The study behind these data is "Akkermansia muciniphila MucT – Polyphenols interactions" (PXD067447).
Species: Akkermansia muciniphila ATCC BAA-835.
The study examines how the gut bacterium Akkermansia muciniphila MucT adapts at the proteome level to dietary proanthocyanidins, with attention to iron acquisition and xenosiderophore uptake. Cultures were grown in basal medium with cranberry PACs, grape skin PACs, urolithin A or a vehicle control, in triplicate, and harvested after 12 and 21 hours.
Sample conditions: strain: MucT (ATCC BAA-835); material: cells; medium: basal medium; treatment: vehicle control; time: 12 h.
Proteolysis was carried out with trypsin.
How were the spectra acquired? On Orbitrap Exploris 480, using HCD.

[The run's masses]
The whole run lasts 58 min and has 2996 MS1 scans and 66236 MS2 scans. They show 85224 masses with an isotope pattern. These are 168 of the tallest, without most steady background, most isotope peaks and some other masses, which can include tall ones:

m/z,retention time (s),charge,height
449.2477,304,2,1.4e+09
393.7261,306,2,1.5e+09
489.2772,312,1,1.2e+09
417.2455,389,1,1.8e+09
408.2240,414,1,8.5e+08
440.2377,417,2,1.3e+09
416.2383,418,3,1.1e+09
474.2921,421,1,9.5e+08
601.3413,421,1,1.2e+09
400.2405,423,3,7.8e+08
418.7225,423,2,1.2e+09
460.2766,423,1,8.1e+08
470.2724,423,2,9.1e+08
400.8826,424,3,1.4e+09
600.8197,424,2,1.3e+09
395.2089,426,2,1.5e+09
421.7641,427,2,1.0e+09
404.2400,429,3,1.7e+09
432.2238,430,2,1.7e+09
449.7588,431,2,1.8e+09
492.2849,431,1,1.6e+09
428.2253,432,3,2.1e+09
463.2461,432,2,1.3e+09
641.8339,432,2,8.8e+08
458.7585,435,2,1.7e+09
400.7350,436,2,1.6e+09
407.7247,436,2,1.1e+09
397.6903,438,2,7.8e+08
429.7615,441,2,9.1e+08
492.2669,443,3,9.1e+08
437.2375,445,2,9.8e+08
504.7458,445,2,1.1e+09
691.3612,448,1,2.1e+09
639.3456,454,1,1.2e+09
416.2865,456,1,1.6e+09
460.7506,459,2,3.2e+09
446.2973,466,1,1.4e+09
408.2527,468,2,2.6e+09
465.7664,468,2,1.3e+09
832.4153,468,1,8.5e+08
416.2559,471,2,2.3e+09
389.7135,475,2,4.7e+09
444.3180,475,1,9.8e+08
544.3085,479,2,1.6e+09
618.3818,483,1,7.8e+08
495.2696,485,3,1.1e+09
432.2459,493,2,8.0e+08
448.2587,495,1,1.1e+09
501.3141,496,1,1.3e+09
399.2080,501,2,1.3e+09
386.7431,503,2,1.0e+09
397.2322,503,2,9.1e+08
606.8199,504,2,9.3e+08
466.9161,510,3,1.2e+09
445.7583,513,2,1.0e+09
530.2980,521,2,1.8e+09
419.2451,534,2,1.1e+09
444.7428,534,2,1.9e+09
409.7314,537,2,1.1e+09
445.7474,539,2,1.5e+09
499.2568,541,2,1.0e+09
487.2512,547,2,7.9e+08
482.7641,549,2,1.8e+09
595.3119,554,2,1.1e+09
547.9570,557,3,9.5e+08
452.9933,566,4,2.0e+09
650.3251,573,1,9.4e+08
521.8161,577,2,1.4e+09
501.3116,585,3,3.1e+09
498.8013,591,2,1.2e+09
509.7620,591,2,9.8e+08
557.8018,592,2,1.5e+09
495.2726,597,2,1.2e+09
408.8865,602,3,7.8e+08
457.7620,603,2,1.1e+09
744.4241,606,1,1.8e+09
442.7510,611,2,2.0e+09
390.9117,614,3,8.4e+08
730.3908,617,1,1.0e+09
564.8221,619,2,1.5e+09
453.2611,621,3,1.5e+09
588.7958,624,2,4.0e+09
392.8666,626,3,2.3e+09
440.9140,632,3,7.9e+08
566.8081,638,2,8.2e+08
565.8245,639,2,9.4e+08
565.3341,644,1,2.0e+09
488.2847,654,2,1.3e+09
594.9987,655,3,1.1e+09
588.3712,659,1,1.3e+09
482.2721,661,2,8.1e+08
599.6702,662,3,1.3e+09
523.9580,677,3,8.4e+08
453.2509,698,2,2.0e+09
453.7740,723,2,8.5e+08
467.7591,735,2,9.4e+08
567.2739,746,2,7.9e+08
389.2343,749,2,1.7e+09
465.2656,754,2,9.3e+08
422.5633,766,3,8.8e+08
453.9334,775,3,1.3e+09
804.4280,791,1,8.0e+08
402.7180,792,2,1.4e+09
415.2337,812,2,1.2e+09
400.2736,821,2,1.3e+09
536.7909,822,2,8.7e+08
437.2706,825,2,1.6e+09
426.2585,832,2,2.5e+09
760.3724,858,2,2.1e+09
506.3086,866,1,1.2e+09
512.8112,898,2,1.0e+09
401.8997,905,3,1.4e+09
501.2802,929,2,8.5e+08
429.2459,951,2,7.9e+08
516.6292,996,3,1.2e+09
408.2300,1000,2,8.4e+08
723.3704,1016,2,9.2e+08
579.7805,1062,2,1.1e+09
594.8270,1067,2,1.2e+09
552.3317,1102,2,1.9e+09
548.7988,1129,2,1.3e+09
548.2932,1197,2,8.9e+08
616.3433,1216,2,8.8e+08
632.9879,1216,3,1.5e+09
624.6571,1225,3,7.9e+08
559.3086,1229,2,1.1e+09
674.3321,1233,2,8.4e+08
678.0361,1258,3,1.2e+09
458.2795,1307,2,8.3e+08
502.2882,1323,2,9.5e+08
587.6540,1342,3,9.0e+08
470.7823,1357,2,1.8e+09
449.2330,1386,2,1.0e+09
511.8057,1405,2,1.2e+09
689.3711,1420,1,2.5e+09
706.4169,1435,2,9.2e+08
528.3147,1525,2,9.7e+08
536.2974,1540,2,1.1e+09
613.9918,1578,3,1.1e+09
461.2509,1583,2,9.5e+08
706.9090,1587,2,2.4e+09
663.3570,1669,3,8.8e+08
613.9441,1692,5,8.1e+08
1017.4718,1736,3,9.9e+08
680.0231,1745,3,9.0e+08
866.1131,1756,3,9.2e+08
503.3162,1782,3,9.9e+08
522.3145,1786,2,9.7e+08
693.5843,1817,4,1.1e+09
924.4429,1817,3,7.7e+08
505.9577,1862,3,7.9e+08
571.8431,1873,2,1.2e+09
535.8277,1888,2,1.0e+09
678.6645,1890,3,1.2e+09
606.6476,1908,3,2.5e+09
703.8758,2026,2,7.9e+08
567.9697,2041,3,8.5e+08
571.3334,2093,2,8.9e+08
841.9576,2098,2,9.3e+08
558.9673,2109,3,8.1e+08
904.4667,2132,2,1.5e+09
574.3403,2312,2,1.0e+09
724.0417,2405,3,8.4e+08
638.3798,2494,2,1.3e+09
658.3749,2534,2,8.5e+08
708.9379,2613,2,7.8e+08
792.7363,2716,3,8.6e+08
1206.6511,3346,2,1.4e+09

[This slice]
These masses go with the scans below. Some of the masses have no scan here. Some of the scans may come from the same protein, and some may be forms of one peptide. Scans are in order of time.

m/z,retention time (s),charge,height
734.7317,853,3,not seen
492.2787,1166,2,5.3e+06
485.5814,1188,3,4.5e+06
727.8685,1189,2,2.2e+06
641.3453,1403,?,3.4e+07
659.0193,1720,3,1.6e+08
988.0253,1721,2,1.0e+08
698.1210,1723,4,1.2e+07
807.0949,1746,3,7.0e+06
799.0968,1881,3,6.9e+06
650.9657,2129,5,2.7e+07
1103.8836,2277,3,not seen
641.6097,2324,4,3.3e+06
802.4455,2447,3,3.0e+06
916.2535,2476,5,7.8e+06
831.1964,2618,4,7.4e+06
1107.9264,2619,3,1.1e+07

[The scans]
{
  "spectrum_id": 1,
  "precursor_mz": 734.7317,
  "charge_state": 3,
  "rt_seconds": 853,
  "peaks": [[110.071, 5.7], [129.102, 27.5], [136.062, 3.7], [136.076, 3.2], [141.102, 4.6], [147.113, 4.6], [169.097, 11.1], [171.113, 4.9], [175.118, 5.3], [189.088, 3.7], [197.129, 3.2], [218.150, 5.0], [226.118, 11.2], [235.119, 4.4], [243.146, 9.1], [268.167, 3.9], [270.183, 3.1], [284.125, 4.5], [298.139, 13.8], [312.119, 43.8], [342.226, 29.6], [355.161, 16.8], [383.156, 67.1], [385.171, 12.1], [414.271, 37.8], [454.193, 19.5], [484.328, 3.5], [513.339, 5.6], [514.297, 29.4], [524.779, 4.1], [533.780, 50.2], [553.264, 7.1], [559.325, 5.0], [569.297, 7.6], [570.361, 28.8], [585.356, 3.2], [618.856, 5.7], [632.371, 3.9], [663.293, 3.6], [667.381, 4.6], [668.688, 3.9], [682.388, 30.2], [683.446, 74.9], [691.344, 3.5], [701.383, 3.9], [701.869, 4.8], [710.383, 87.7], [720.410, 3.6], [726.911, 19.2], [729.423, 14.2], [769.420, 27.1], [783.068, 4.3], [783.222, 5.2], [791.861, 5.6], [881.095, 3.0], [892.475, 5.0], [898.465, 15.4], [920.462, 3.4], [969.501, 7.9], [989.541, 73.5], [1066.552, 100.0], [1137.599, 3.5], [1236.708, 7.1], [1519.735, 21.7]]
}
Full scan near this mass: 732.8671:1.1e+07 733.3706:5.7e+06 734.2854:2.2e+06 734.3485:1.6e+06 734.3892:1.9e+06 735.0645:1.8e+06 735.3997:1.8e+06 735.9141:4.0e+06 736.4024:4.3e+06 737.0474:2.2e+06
Assignments: -
Likeliest peptide: no reliable match

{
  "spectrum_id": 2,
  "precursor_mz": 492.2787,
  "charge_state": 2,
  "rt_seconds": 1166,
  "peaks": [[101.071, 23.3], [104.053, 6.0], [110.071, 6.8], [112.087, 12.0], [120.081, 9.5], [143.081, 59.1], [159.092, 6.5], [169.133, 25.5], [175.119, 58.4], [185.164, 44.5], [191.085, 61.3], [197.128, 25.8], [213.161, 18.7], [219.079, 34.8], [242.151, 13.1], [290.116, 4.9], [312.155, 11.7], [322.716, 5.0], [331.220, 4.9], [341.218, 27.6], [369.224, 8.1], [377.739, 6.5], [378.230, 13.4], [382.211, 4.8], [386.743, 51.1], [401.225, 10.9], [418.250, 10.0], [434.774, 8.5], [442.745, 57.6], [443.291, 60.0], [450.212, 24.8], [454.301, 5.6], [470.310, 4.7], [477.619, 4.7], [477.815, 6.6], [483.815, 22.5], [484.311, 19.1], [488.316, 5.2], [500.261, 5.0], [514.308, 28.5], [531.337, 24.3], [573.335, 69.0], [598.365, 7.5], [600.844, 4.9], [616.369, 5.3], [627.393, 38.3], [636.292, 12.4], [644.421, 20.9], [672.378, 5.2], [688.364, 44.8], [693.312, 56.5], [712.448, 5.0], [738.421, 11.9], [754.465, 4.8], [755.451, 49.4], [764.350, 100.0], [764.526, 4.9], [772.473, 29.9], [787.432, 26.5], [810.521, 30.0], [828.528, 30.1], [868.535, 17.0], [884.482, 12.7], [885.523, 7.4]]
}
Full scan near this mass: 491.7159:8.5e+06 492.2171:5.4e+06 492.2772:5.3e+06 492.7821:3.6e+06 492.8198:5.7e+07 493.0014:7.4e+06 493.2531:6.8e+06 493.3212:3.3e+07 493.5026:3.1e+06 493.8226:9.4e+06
Assignments:
* 112.087 = imm R-NH3
* 169.133 = a2
* 175.119 = y1
* 197.128 = b2
* 312.155 = int(PVD)
* 442.745 = y8++
* 573.335 = y5
* 688.364 = y6
* 787.432 = y7
* 884.482 = y8
Likeliest peptide: VPVDPTSLR, probability 99%
From: MotA/TolQ/ExbB proton channel (Amuc_1238, B2URH8)
Probably mixed in: VLQILSRR [z=2] - b2 213.161, y2 331.220, b3 341.218, y3 418.250, b4 454.301, y4 531.337, y5 644.421, y6 772.473, b7 810.521

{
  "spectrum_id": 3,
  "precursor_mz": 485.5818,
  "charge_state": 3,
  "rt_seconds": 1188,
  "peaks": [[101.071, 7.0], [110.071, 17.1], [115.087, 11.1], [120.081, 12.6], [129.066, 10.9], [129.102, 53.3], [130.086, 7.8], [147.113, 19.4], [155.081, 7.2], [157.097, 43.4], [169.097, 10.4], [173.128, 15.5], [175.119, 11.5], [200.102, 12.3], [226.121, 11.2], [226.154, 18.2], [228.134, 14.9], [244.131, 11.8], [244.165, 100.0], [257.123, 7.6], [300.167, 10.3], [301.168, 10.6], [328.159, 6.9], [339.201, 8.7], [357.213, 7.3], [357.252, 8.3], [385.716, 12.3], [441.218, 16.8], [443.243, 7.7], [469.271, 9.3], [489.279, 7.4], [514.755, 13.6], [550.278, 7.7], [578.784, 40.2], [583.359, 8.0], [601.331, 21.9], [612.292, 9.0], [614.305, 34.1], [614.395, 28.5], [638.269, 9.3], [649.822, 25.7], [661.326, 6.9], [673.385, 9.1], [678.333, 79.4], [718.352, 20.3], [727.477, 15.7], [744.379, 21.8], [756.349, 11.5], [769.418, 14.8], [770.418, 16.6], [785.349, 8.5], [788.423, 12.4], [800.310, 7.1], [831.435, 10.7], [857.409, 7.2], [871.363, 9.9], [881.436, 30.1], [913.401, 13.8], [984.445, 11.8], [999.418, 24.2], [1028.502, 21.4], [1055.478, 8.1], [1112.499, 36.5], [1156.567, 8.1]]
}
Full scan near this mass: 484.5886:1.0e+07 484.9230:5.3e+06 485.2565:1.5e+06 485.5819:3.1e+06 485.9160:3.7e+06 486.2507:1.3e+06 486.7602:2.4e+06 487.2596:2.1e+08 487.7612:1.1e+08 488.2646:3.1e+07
Assignments:
* 101.071 = int(GA-CO)
* 110.071 = imm H
* 120.081 = imm F
* 129.066 = int(GA)
* 129.102 = a2
* 130.086 = y1-NH3
* 147.113 = y1
* 157.097 = b2
* 200.102 = int(GAA)
* 226.154 = y2-H2O
* 228.134 = b3
* 244.165 = y2
* 257.123 = int(GAAG)
* 357.252 = y3
* 441.218 = y7++
* 514.755 = y8++
* 550.278 = y9++
* 578.784 = y10++
* 614.305 = y11++
* 649.822 = y12++
* 678.333 = y13++
* 744.379 = y6
* 881.436 = y7
* 1028.502 = y8
* 1156.567 = y10
Likeliest peptide: VGAAGAFHEEELPK, probability 99%
From: MotA/TolQ/ExbB proton channel (Amuc_1238, B2URH8)

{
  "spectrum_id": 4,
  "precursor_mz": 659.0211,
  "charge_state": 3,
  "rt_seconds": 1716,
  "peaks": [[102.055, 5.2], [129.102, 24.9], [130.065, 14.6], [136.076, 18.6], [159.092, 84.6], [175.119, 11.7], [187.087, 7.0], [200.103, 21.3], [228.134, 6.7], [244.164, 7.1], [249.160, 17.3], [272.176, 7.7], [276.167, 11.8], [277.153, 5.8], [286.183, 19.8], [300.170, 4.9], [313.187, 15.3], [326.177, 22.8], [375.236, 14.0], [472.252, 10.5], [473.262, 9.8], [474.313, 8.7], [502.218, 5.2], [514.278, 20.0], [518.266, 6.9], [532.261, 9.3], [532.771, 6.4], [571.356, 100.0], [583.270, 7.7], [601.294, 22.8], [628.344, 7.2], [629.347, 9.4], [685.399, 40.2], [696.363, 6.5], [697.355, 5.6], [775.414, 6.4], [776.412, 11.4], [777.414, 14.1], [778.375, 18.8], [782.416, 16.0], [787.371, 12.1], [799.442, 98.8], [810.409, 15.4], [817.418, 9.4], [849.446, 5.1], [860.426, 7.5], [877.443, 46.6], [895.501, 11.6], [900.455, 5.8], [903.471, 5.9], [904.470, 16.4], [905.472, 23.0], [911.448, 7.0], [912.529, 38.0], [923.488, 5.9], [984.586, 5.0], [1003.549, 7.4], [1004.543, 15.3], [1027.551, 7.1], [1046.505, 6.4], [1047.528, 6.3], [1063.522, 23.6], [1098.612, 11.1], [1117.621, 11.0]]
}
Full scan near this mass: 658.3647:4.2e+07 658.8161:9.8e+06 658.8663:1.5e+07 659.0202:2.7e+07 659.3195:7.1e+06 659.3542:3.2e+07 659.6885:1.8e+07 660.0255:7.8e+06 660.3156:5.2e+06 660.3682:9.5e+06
Assignments:
* 136.076 = imm Y
* 159.092 = imm W
* 175.119 = y1
* 228.134 = int(LN)
* 249.160 = a2
* 272.176 = int(WL-CO)
* 276.167 = y2
* 277.153 = b2
* 286.183 = y5++
* 300.170 = int(WL)
* 375.236 = y3
* 532.261 = b9++
* 571.356 = y5
* 685.399 = y6
* 778.375 = b7
* 782.416 = y7-NH3
* 799.442 = y7
* 849.446 = a8
* 877.443 = b8
* 895.501 = y8-NH3
* 912.529 = y8
* 1046.505 = b9-NH3
* 1063.522 = b9
* 1098.612 = y9
Likeliest peptide: YLKNGSDVWLNNPVVTR, probability 99%
From: Alpha-glucan phosphorylase (Amuc_0235, B2UMC9)
Probably mixed in: AQLVQFGVPAER [z=2] - b2 200.103, b3 313.187, y4 472.252, y6 628.344, y7 775.414, y8 903.471

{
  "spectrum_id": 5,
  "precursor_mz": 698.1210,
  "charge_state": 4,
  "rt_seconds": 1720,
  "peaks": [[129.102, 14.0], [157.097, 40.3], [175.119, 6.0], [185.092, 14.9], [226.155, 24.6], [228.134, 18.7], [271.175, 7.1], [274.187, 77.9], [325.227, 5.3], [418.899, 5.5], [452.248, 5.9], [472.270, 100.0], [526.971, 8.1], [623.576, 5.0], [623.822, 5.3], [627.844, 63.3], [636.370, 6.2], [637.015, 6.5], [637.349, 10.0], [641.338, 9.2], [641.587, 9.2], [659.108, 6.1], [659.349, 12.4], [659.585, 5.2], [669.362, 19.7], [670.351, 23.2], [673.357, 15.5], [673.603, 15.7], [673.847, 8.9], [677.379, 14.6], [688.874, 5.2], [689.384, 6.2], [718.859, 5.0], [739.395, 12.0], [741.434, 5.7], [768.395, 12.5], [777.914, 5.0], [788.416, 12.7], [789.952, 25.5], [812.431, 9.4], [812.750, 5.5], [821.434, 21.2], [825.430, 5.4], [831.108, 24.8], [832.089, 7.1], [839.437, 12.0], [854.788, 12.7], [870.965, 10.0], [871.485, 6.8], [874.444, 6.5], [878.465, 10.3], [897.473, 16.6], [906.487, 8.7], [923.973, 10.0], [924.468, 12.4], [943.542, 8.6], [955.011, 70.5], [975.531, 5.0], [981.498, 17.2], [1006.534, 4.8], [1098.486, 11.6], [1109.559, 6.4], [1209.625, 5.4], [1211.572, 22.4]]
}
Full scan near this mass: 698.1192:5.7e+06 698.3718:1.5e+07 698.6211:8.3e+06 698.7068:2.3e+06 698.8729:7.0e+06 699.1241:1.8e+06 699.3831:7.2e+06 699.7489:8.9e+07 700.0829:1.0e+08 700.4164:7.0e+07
Assignments:
* 129.102 = a2
* 157.097 = b2
* 175.119 = y1
* 226.155 = int(PK)
* 228.134 = b3
* 274.187 = y2
* 325.227 = int(PKV)
* 418.899 = y11+++
* 472.270 = y8++
* 526.971 = y14+++
* 627.844 = y11++
* 636.370 = int(PKVPVD)
* 641.338 = y23++++
* 641.587 = y23++++ 13C
* 670.351 = int(PTSLRD)
* 673.357 = y25++++
* 673.603 = y25++++ 13C
* 677.379 = y12++
* 718.859 = b14++
* 739.395 = y19+++
* 741.434 = y13++
* 768.395 = b15++
* 788.416 = y20+++
* 789.952 = y14++
* 831.108 = y22+++
* 839.437 = b24+++
* 854.788 = y23+++
* 878.465 = y24+++
* 897.473 = y25+++
* 923.973 = b18++
* 924.468 = b18++ 13C
* 943.542 = y8
* 975.531 = y17++
* 1098.486 = b11
* 1211.572 = b12
Likeliest peptide: VGAAGAFHEEELPKVPVDPTSLRDVR, probability 99%
From: MotA/TolQ/ExbB proton channel (Amuc_1238, B2URH8)

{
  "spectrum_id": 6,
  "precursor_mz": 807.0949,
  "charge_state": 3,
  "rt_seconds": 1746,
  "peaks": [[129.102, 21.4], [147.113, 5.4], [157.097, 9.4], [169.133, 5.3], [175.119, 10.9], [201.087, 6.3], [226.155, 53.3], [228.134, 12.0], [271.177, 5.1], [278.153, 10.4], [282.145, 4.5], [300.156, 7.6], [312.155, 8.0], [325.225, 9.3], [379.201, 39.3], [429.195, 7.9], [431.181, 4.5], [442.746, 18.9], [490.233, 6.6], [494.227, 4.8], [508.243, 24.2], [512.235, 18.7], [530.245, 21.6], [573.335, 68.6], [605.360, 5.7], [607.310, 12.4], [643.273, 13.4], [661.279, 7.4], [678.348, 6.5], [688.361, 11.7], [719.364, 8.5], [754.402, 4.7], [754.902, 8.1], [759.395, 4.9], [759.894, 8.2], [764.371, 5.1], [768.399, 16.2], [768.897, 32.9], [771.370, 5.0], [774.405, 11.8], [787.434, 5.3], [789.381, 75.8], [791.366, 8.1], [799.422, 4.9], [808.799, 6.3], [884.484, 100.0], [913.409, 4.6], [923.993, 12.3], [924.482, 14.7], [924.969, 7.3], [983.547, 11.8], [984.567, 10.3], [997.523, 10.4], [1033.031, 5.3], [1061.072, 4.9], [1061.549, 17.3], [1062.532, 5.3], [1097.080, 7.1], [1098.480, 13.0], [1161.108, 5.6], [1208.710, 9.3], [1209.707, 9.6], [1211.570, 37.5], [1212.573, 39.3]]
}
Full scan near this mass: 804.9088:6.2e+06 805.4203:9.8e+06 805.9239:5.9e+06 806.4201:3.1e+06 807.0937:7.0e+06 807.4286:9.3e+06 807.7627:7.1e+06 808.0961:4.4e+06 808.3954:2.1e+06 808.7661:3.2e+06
Compared with scan 5, the neutral mass is about 370.19 Da lighter. Recurring here: that scan's b2, b3, b11, b12, b15++ and y1. Moved by the same mass, divided by the ion's charge: scan 5's y11++ to 442.746 (y8++ here).
Assignments:
* 129.102 = a2
* 157.097 = b2
* 175.119 = y1
* 228.134 = b3
* 271.177 = y2-NH3
* 312.155 = int(PVD)
* 325.225 = int(PKV)
* 442.746 = y8++
* 573.335 = y5
* 688.361 = y6
* 759.395 = b15-H2O++
* 759.894 = b15-NH3++
* 768.399 = b15++
* 787.434 = y7
* 884.484 = y8
* 983.547 = y9
* 1061.072 = y19++
* 1098.480 = b11
* 1208.710 = y11
* 1209.707 = y11 13C
* 1211.570 = b12
* 1212.573 = b12 13C
Likeliest peptide: VGAAGAFHEEELPKVPVDPTSLR, probability 99%
From: MotA/TolQ/ExbB proton channel (Amuc_1238, B2URH8)

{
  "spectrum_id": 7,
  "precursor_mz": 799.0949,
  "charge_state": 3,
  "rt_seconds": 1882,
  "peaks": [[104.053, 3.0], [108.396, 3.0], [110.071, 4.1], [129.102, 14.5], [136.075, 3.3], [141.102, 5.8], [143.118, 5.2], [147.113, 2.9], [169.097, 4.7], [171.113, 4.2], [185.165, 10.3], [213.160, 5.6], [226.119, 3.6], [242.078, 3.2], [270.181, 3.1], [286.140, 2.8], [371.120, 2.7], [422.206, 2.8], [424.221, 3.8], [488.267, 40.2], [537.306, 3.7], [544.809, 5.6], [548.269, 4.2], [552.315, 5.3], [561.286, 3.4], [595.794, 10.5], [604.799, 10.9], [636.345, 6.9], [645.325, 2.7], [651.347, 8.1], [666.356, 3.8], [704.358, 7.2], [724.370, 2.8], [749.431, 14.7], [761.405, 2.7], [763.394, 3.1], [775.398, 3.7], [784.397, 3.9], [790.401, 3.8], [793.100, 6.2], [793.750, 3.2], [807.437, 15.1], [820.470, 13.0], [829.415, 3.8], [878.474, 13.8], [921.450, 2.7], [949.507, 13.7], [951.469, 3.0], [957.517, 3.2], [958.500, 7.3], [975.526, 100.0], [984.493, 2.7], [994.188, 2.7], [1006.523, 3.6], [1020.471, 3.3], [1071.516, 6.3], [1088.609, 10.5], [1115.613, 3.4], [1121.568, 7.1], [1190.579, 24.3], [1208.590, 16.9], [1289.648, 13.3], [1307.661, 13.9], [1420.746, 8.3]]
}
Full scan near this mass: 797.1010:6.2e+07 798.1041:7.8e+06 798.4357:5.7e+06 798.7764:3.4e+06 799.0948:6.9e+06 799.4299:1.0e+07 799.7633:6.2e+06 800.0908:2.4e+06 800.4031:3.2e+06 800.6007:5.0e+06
Assignments:
* 110.071 = imm H
* 129.102 = y1-H2O
* 136.075 = imm Y
* 141.102 = int(PA-CO)
* 143.118 = a2
* 147.113 = y1
* 169.097 = int(PA)
* 171.113 = b2
* 185.165 = int(IV-CO)
* 213.160 = int(IV)
* 226.119 = int(PAG)
* 270.181 = b3
* 424.221 = y3
* 488.267 = y9++
* 537.306 = y4
* 544.809 = y10++
* 552.315 = int(PAGVNL)
* 561.286 = b12++
* 595.794 = b13-H2O++
* 604.799 = b13++
* 636.345 = b7
* 645.325 = b14-H2O++
* 651.347 = y5
* 749.431 = b8
* 807.437 = y7
* 820.470 = b9
* 878.474 = y8
* 949.507 = b10
* 958.500 = y9-NH3
* 975.526 = y9
* 1006.523 = b11
* 1088.609 = y10
* 1121.568 = b12
* 1190.579 = b13-H2O
* 1208.590 = b13
* 1289.648 = b14-H2O
* 1307.661 = b14
* 1420.746 = b15
Likeliest peptide: GIVASHALAEGDSVIPAGVNLNYK, probability 99%
From: Uncharacterized protein (Amuc_0435, B2UNG1)

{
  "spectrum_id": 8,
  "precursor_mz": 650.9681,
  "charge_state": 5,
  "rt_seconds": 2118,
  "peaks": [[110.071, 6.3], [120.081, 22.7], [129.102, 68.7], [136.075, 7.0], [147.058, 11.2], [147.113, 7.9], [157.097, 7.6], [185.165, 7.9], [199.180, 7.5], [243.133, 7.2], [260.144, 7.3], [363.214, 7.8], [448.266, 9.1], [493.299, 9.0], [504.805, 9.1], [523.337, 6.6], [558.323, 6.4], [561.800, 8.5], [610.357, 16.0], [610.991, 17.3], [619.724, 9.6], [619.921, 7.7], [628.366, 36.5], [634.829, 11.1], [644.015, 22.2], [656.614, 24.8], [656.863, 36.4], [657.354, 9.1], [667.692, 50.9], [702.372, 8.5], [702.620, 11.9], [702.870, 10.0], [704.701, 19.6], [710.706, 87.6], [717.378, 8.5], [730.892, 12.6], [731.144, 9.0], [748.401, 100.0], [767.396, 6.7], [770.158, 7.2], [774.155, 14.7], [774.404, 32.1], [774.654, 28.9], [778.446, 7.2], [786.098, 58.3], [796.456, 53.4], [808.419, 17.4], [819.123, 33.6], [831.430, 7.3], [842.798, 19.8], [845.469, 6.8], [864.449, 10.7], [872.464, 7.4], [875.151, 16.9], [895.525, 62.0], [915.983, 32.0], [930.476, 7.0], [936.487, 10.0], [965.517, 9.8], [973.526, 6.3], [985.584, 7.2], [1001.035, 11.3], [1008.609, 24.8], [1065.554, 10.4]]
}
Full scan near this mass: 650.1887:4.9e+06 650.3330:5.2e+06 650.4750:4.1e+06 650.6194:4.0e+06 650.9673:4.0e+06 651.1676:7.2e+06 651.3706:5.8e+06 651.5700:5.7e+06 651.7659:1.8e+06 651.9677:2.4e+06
Assignments: -
Likeliest peptide: not identified

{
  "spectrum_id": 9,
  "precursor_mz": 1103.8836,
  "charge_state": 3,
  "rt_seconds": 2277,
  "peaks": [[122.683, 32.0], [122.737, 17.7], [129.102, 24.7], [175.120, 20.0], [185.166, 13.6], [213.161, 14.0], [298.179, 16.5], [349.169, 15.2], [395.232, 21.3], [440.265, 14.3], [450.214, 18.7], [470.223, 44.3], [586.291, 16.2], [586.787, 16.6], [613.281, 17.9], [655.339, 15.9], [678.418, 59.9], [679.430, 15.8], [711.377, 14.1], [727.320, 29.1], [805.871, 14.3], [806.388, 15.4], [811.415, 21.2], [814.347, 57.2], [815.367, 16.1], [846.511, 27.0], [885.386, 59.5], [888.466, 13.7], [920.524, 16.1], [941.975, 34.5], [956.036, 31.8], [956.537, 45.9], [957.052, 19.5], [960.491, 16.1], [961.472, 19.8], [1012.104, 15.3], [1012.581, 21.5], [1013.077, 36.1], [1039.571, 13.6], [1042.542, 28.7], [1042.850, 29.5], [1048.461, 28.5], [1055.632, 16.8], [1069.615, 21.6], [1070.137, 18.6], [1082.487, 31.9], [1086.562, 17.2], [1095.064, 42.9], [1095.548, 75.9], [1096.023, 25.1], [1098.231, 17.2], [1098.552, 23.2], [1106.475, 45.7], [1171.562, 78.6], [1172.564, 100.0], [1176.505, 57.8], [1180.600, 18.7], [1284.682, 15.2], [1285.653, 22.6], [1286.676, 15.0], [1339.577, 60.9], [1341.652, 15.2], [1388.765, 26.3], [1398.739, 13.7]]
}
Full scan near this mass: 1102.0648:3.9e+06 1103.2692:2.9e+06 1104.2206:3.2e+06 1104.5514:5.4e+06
Assignments:
* 175.120 = y1
* 185.166 = a2
* 213.161 = b2
* 298.179 = int(TPV)
* 349.169 = y2
* 395.232 = int(PTPV)
* 450.214 = y3
* 470.223 = int(PLSGD)
* 613.281 = y4
* 678.418 = b7
* 727.320 = y5
* 814.347 = y6
* 846.511 = b9
* 885.386 = y7
* 1048.461 = y8
* 1098.231 = precursor-NH3+++
* 1176.505 = y10
* 1339.577 = y11
* 1388.765 = b15
Likeliest peptide: IVAPTPVPAPVATSSPLSGDIYAGYASNYTC[Propionamide]R, probability 40%; alternatively anything else, probability 60%
From: Uncharacterized protein (Amuc_0435, B2UNG1), if the peptide is right

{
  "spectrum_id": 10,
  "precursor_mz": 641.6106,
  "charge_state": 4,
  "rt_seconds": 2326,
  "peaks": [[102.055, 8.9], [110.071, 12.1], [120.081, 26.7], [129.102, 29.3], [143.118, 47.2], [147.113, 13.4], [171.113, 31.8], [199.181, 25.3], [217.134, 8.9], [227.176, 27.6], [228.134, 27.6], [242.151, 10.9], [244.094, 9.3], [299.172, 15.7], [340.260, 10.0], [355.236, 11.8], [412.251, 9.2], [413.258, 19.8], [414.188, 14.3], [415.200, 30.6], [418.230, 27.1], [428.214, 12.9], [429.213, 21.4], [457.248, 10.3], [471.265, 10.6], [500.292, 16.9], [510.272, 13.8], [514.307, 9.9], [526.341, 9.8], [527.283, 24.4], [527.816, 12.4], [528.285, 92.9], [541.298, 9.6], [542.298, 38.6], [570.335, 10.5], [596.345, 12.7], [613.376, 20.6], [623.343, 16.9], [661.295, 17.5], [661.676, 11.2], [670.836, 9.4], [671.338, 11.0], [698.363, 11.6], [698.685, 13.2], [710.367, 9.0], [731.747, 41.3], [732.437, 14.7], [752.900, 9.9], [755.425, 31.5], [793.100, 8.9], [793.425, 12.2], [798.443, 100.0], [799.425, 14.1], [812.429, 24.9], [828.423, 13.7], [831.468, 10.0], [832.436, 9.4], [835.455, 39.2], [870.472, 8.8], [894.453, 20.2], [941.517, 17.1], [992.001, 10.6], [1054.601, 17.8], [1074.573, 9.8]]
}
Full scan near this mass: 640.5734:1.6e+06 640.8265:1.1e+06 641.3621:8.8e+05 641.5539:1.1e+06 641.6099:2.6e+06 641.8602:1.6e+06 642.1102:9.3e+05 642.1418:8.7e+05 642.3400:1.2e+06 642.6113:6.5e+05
Assignments: -
Likeliest peptide: none found

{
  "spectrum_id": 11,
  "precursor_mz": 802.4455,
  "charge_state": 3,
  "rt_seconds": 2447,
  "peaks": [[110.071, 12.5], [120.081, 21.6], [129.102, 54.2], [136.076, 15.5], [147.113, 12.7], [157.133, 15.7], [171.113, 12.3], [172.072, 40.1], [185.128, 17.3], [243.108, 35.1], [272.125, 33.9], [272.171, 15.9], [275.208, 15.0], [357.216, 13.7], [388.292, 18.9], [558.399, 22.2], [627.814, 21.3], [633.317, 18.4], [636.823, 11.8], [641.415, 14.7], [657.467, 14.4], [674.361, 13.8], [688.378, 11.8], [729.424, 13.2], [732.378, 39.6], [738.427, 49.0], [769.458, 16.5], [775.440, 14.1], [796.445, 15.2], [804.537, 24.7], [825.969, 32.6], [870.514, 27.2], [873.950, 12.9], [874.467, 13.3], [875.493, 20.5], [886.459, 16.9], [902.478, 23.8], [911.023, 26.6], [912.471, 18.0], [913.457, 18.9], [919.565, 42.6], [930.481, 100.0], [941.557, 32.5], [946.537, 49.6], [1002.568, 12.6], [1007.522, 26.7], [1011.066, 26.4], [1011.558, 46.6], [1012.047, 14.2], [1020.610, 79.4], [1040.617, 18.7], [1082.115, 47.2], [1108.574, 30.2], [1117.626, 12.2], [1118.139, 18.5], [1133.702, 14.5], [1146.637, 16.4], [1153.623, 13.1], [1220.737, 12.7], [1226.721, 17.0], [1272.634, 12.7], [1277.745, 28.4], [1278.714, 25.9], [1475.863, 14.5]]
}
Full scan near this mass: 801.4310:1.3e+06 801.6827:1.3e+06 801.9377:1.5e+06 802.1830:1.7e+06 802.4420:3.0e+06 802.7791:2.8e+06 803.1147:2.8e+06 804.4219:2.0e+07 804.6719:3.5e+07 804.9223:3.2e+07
Assignments:
* 110.071 = imm H
* 129.102 = a2
* 272.125 = b3
* 272.171 = y2
* 357.216 = int(SVVA)
* 641.415 = y5
* 674.361 = b14-H2O++
* 769.458 = y6
* 775.440 = y14++
* 796.445 = precursor-H2O+++
* 825.969 = y15++
* 870.514 = y7
* 873.950 = b18-H2O++
* 875.493 = y16++
* 911.023 = y17++
* 930.481 = b19-H2O++
* 941.557 = y8
* 946.537 = y18++
* 1011.066 = y19++
* 1040.617 = y9
* 1153.623 = y22++
* 1226.721 = y11
Likeliest peptide: VGDLEAAVTHSVSVVATQLQKPR, probability 99%
From: MotA/TolQ/ExbB proton channel (Amuc_1238, B2URH8)

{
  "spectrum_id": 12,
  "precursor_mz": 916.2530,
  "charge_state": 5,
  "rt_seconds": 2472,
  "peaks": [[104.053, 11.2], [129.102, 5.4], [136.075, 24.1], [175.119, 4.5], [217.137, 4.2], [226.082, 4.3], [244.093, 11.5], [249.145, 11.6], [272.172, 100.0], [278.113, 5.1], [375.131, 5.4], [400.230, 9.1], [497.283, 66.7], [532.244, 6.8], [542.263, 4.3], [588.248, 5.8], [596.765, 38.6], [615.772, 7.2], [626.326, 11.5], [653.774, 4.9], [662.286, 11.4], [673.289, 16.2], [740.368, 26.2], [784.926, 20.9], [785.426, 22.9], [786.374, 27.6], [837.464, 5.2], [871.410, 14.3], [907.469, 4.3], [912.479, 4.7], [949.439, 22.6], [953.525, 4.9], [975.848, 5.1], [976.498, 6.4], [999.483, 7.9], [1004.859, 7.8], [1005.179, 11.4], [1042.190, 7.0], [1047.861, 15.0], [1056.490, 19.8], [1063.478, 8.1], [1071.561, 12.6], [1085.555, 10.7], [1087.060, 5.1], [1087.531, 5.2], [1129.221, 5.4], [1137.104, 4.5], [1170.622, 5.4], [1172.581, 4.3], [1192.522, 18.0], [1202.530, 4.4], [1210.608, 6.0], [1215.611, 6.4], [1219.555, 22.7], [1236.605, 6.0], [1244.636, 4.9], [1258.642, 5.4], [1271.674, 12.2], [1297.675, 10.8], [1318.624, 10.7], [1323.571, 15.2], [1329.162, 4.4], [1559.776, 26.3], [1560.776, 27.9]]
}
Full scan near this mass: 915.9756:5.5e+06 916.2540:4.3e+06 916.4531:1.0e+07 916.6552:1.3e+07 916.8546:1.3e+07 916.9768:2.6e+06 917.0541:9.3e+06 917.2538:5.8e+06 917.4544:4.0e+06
Assignments: -
Likeliest peptide: unassigned
Some peaks fit a peptide that may have been co-isolated: FDPTVTVSFHLTVDPR [z=2] - y1 175.119, y2 272.172, y7 837.464, y9 1071.561, y10 1170.622, b11 1244.636, y11 1271.674, b14 1559.776

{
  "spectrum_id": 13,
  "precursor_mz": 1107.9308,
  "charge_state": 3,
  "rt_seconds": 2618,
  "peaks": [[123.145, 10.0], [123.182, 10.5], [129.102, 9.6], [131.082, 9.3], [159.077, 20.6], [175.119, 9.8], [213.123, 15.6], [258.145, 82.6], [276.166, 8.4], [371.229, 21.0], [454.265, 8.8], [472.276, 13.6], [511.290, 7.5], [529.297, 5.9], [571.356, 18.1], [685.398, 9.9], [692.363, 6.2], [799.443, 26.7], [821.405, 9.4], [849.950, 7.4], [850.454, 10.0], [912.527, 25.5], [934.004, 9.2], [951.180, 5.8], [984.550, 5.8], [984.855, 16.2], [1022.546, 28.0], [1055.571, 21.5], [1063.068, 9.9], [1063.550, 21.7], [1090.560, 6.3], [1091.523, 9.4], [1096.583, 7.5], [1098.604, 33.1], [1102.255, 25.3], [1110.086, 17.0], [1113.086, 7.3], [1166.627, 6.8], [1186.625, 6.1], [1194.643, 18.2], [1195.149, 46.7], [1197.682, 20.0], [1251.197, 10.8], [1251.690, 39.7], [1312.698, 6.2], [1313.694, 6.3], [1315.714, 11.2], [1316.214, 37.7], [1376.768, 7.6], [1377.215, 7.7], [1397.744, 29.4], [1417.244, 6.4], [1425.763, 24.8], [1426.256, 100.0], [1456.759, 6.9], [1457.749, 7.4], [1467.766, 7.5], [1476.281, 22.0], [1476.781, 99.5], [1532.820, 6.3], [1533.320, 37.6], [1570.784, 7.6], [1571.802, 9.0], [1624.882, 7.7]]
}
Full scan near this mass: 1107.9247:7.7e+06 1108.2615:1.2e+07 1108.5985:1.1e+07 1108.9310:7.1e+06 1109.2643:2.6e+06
Compared with scan 4, this peptide measures about 1346.73 Da heavier. Recurring here: that scan's y1, y2, y5, y6, y7, y8 and y9.
Assignments:
* 131.082 = a2
* 159.077 = b2
* 175.119 = y1
* 258.145 = b3
* 276.166 = y2
* 371.229 = b4
* 454.265 = b5-H2O
* 472.276 = b5
* 511.290 = b6-H2O
* 529.297 = b6
* 571.356 = y5
* 685.398 = y6
* 692.363 = b7
* 799.443 = y7
* 821.405 = b8
* 849.950 = y15++
* 850.454 = y15++ 13C
* 912.527 = y8
* 1098.604 = y9
* 1102.255 = precursor-NH3+++
* 1194.643 = y21++
* 1195.149 = y21++ 13C
* 1197.682 = y10
* 1251.197 = y22++
* 1312.698 = y11
* 1313.694 = y11 13C
* 1315.714 = y23++
* 1417.244 = y25-NH3++
* 1425.763 = y25++
* 1456.759 = y13
* 1457.749 = y13 13C
* 1467.766 = y26-NH3++
* 1476.281 = y26++
* 1532.820 = y27++
* 1570.784 = y14
Likeliest peptide: SAVLTGYELGLSRYLKNGSDVWLNNPVVTR, probability 99%
From: Alpha-glucan phosphorylase (Amuc_0235, B2UMC9)

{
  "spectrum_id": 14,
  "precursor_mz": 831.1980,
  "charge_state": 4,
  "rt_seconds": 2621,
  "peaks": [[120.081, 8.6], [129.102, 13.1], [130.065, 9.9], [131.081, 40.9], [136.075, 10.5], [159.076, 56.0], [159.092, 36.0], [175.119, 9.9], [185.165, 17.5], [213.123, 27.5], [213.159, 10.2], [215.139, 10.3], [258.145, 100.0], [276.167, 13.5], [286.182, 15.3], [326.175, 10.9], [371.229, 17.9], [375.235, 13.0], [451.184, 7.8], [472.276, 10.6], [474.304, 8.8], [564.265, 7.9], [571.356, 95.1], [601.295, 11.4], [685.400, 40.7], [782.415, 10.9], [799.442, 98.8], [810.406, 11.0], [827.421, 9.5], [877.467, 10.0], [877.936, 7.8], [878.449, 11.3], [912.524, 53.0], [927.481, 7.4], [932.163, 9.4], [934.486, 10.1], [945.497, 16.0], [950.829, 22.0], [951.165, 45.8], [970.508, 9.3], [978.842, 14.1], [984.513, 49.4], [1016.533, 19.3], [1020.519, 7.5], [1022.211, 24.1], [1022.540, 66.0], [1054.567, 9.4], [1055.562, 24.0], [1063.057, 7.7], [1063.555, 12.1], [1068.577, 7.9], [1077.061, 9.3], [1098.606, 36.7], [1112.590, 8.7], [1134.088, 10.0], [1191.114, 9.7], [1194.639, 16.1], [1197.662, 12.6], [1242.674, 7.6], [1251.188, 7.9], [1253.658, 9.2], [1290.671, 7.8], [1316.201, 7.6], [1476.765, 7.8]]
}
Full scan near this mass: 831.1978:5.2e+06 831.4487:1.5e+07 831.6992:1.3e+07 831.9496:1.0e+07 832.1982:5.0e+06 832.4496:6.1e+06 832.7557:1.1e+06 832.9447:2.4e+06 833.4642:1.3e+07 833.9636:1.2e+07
Same neutral mass as scan 13, in a different charge state and at about the same time. The peaks in common include scan 13's y5, y6, y7, y8, y9, y10, y21++ and y22++.
Assignments:
* 131.081 = a2
* 136.075 = imm Y
* 159.076 = b2
* 159.092 = imm W
* 175.119 = y1
* 185.165 = int(VL-CO)
* 213.159 = int(VL)
* 215.139 = int(LT)
* 258.145 = b3
* 276.167 = y2
* 286.182 = y5++
* 371.229 = b4
* 375.235 = y3
* 451.184 = int(TGYE)
* 472.276 = b5
* 474.304 = y4
* 571.356 = y5
* 685.400 = y6
* 782.415 = y7-NH3
* 799.442 = y7
* 877.467 = y23+++
* 912.524 = y8
* 934.486 = b9
* 950.829 = y25+++
* 951.165 = y25+++ 13C
* 984.513 = y26+++
* 1022.211 = y27+++
* 1022.540 = y27+++ 13C
* 1063.057 = b20++
* 1063.555 = b20++ 13C
* 1098.606 = y9
* 1112.590 = b21++
* 1194.639 = y21++
* 1197.662 = y10
* 1242.674 = y22-NH3++
* 1251.188 = y22++
* 1253.658 = b23-NH3++
Likeliest peptide: SAVLTGYELGLSRYLKNGSDVWLNNPVVTR, probability 99%
From: Alpha-glucan phosphorylase (Amuc_0235, B2UMC9)

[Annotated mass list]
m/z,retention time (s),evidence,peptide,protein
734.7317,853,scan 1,unlabelled,-
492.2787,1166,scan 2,VPVDPTSLR,MotA/TolQ/ExbB proton channel (B2URH8)
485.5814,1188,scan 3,VGAAGAFHEEELPK,MotA/TolQ/ExbB proton channel (B2URH8)
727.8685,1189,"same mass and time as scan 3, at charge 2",VGAAGAFHEEELPK,MotA/TolQ/ExbB proton channel (B2URH8)
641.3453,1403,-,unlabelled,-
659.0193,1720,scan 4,YLKNGSDVWLNNPVVTR,Alpha-glucan phosphorylase (B2UMC9)
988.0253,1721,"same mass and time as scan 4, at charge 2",YLKNGSDVWLNNPVVTR,Alpha-glucan phosphorylase (B2UMC9)
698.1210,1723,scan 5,VGAAGAFHEEELPKVPVDPTSLRDVR,MotA/TolQ/ExbB proton channel (B2URH8)
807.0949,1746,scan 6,VGAAGAFHEEELPKVPVDPTSLR,MotA/TolQ/ExbB proton channel (B2URH8)
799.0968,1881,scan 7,GIVASHALAEGDSVIPAGVNLNYK,Uncharacterized protein (B2UNG1)
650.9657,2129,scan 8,unlabelled,-
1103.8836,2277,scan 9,IVAPTPVPAPVATSSPLSGDIYAGYASNYTC[Propionamide]R (only a guess),"Uncharacterized protein (B2UNG1), if the peptide is right"
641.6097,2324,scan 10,unlabelled,-
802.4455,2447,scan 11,VGDLEAAVTHSVSVVATQLQKPR,MotA/TolQ/ExbB proton channel (B2URH8)
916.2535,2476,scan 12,unlabelled,-
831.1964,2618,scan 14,SAVLTGYELGLSRYLKNGSDVWLNNPVVTR,Alpha-glucan phosphorylase (B2UMC9)
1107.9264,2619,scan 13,SAVLTGYELGLSRYLKNGSDVWLNNPVVTR,Alpha-glucan phosphorylase (B2UMC9)

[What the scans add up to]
- Scans 2, 3, 5, 6 and 11: 5 peptides of MotA/TolQ/ExbB proton channel (Amuc_1238, B2URH8). These scans cover residues 213-261 of its 263 residues.
- Scans 4, 13 and 14: 2 peptides of Alpha-glucan phosphorylase (Amuc_0235, B2UMC9). These scans cover residues 417-446 of its 554 residues.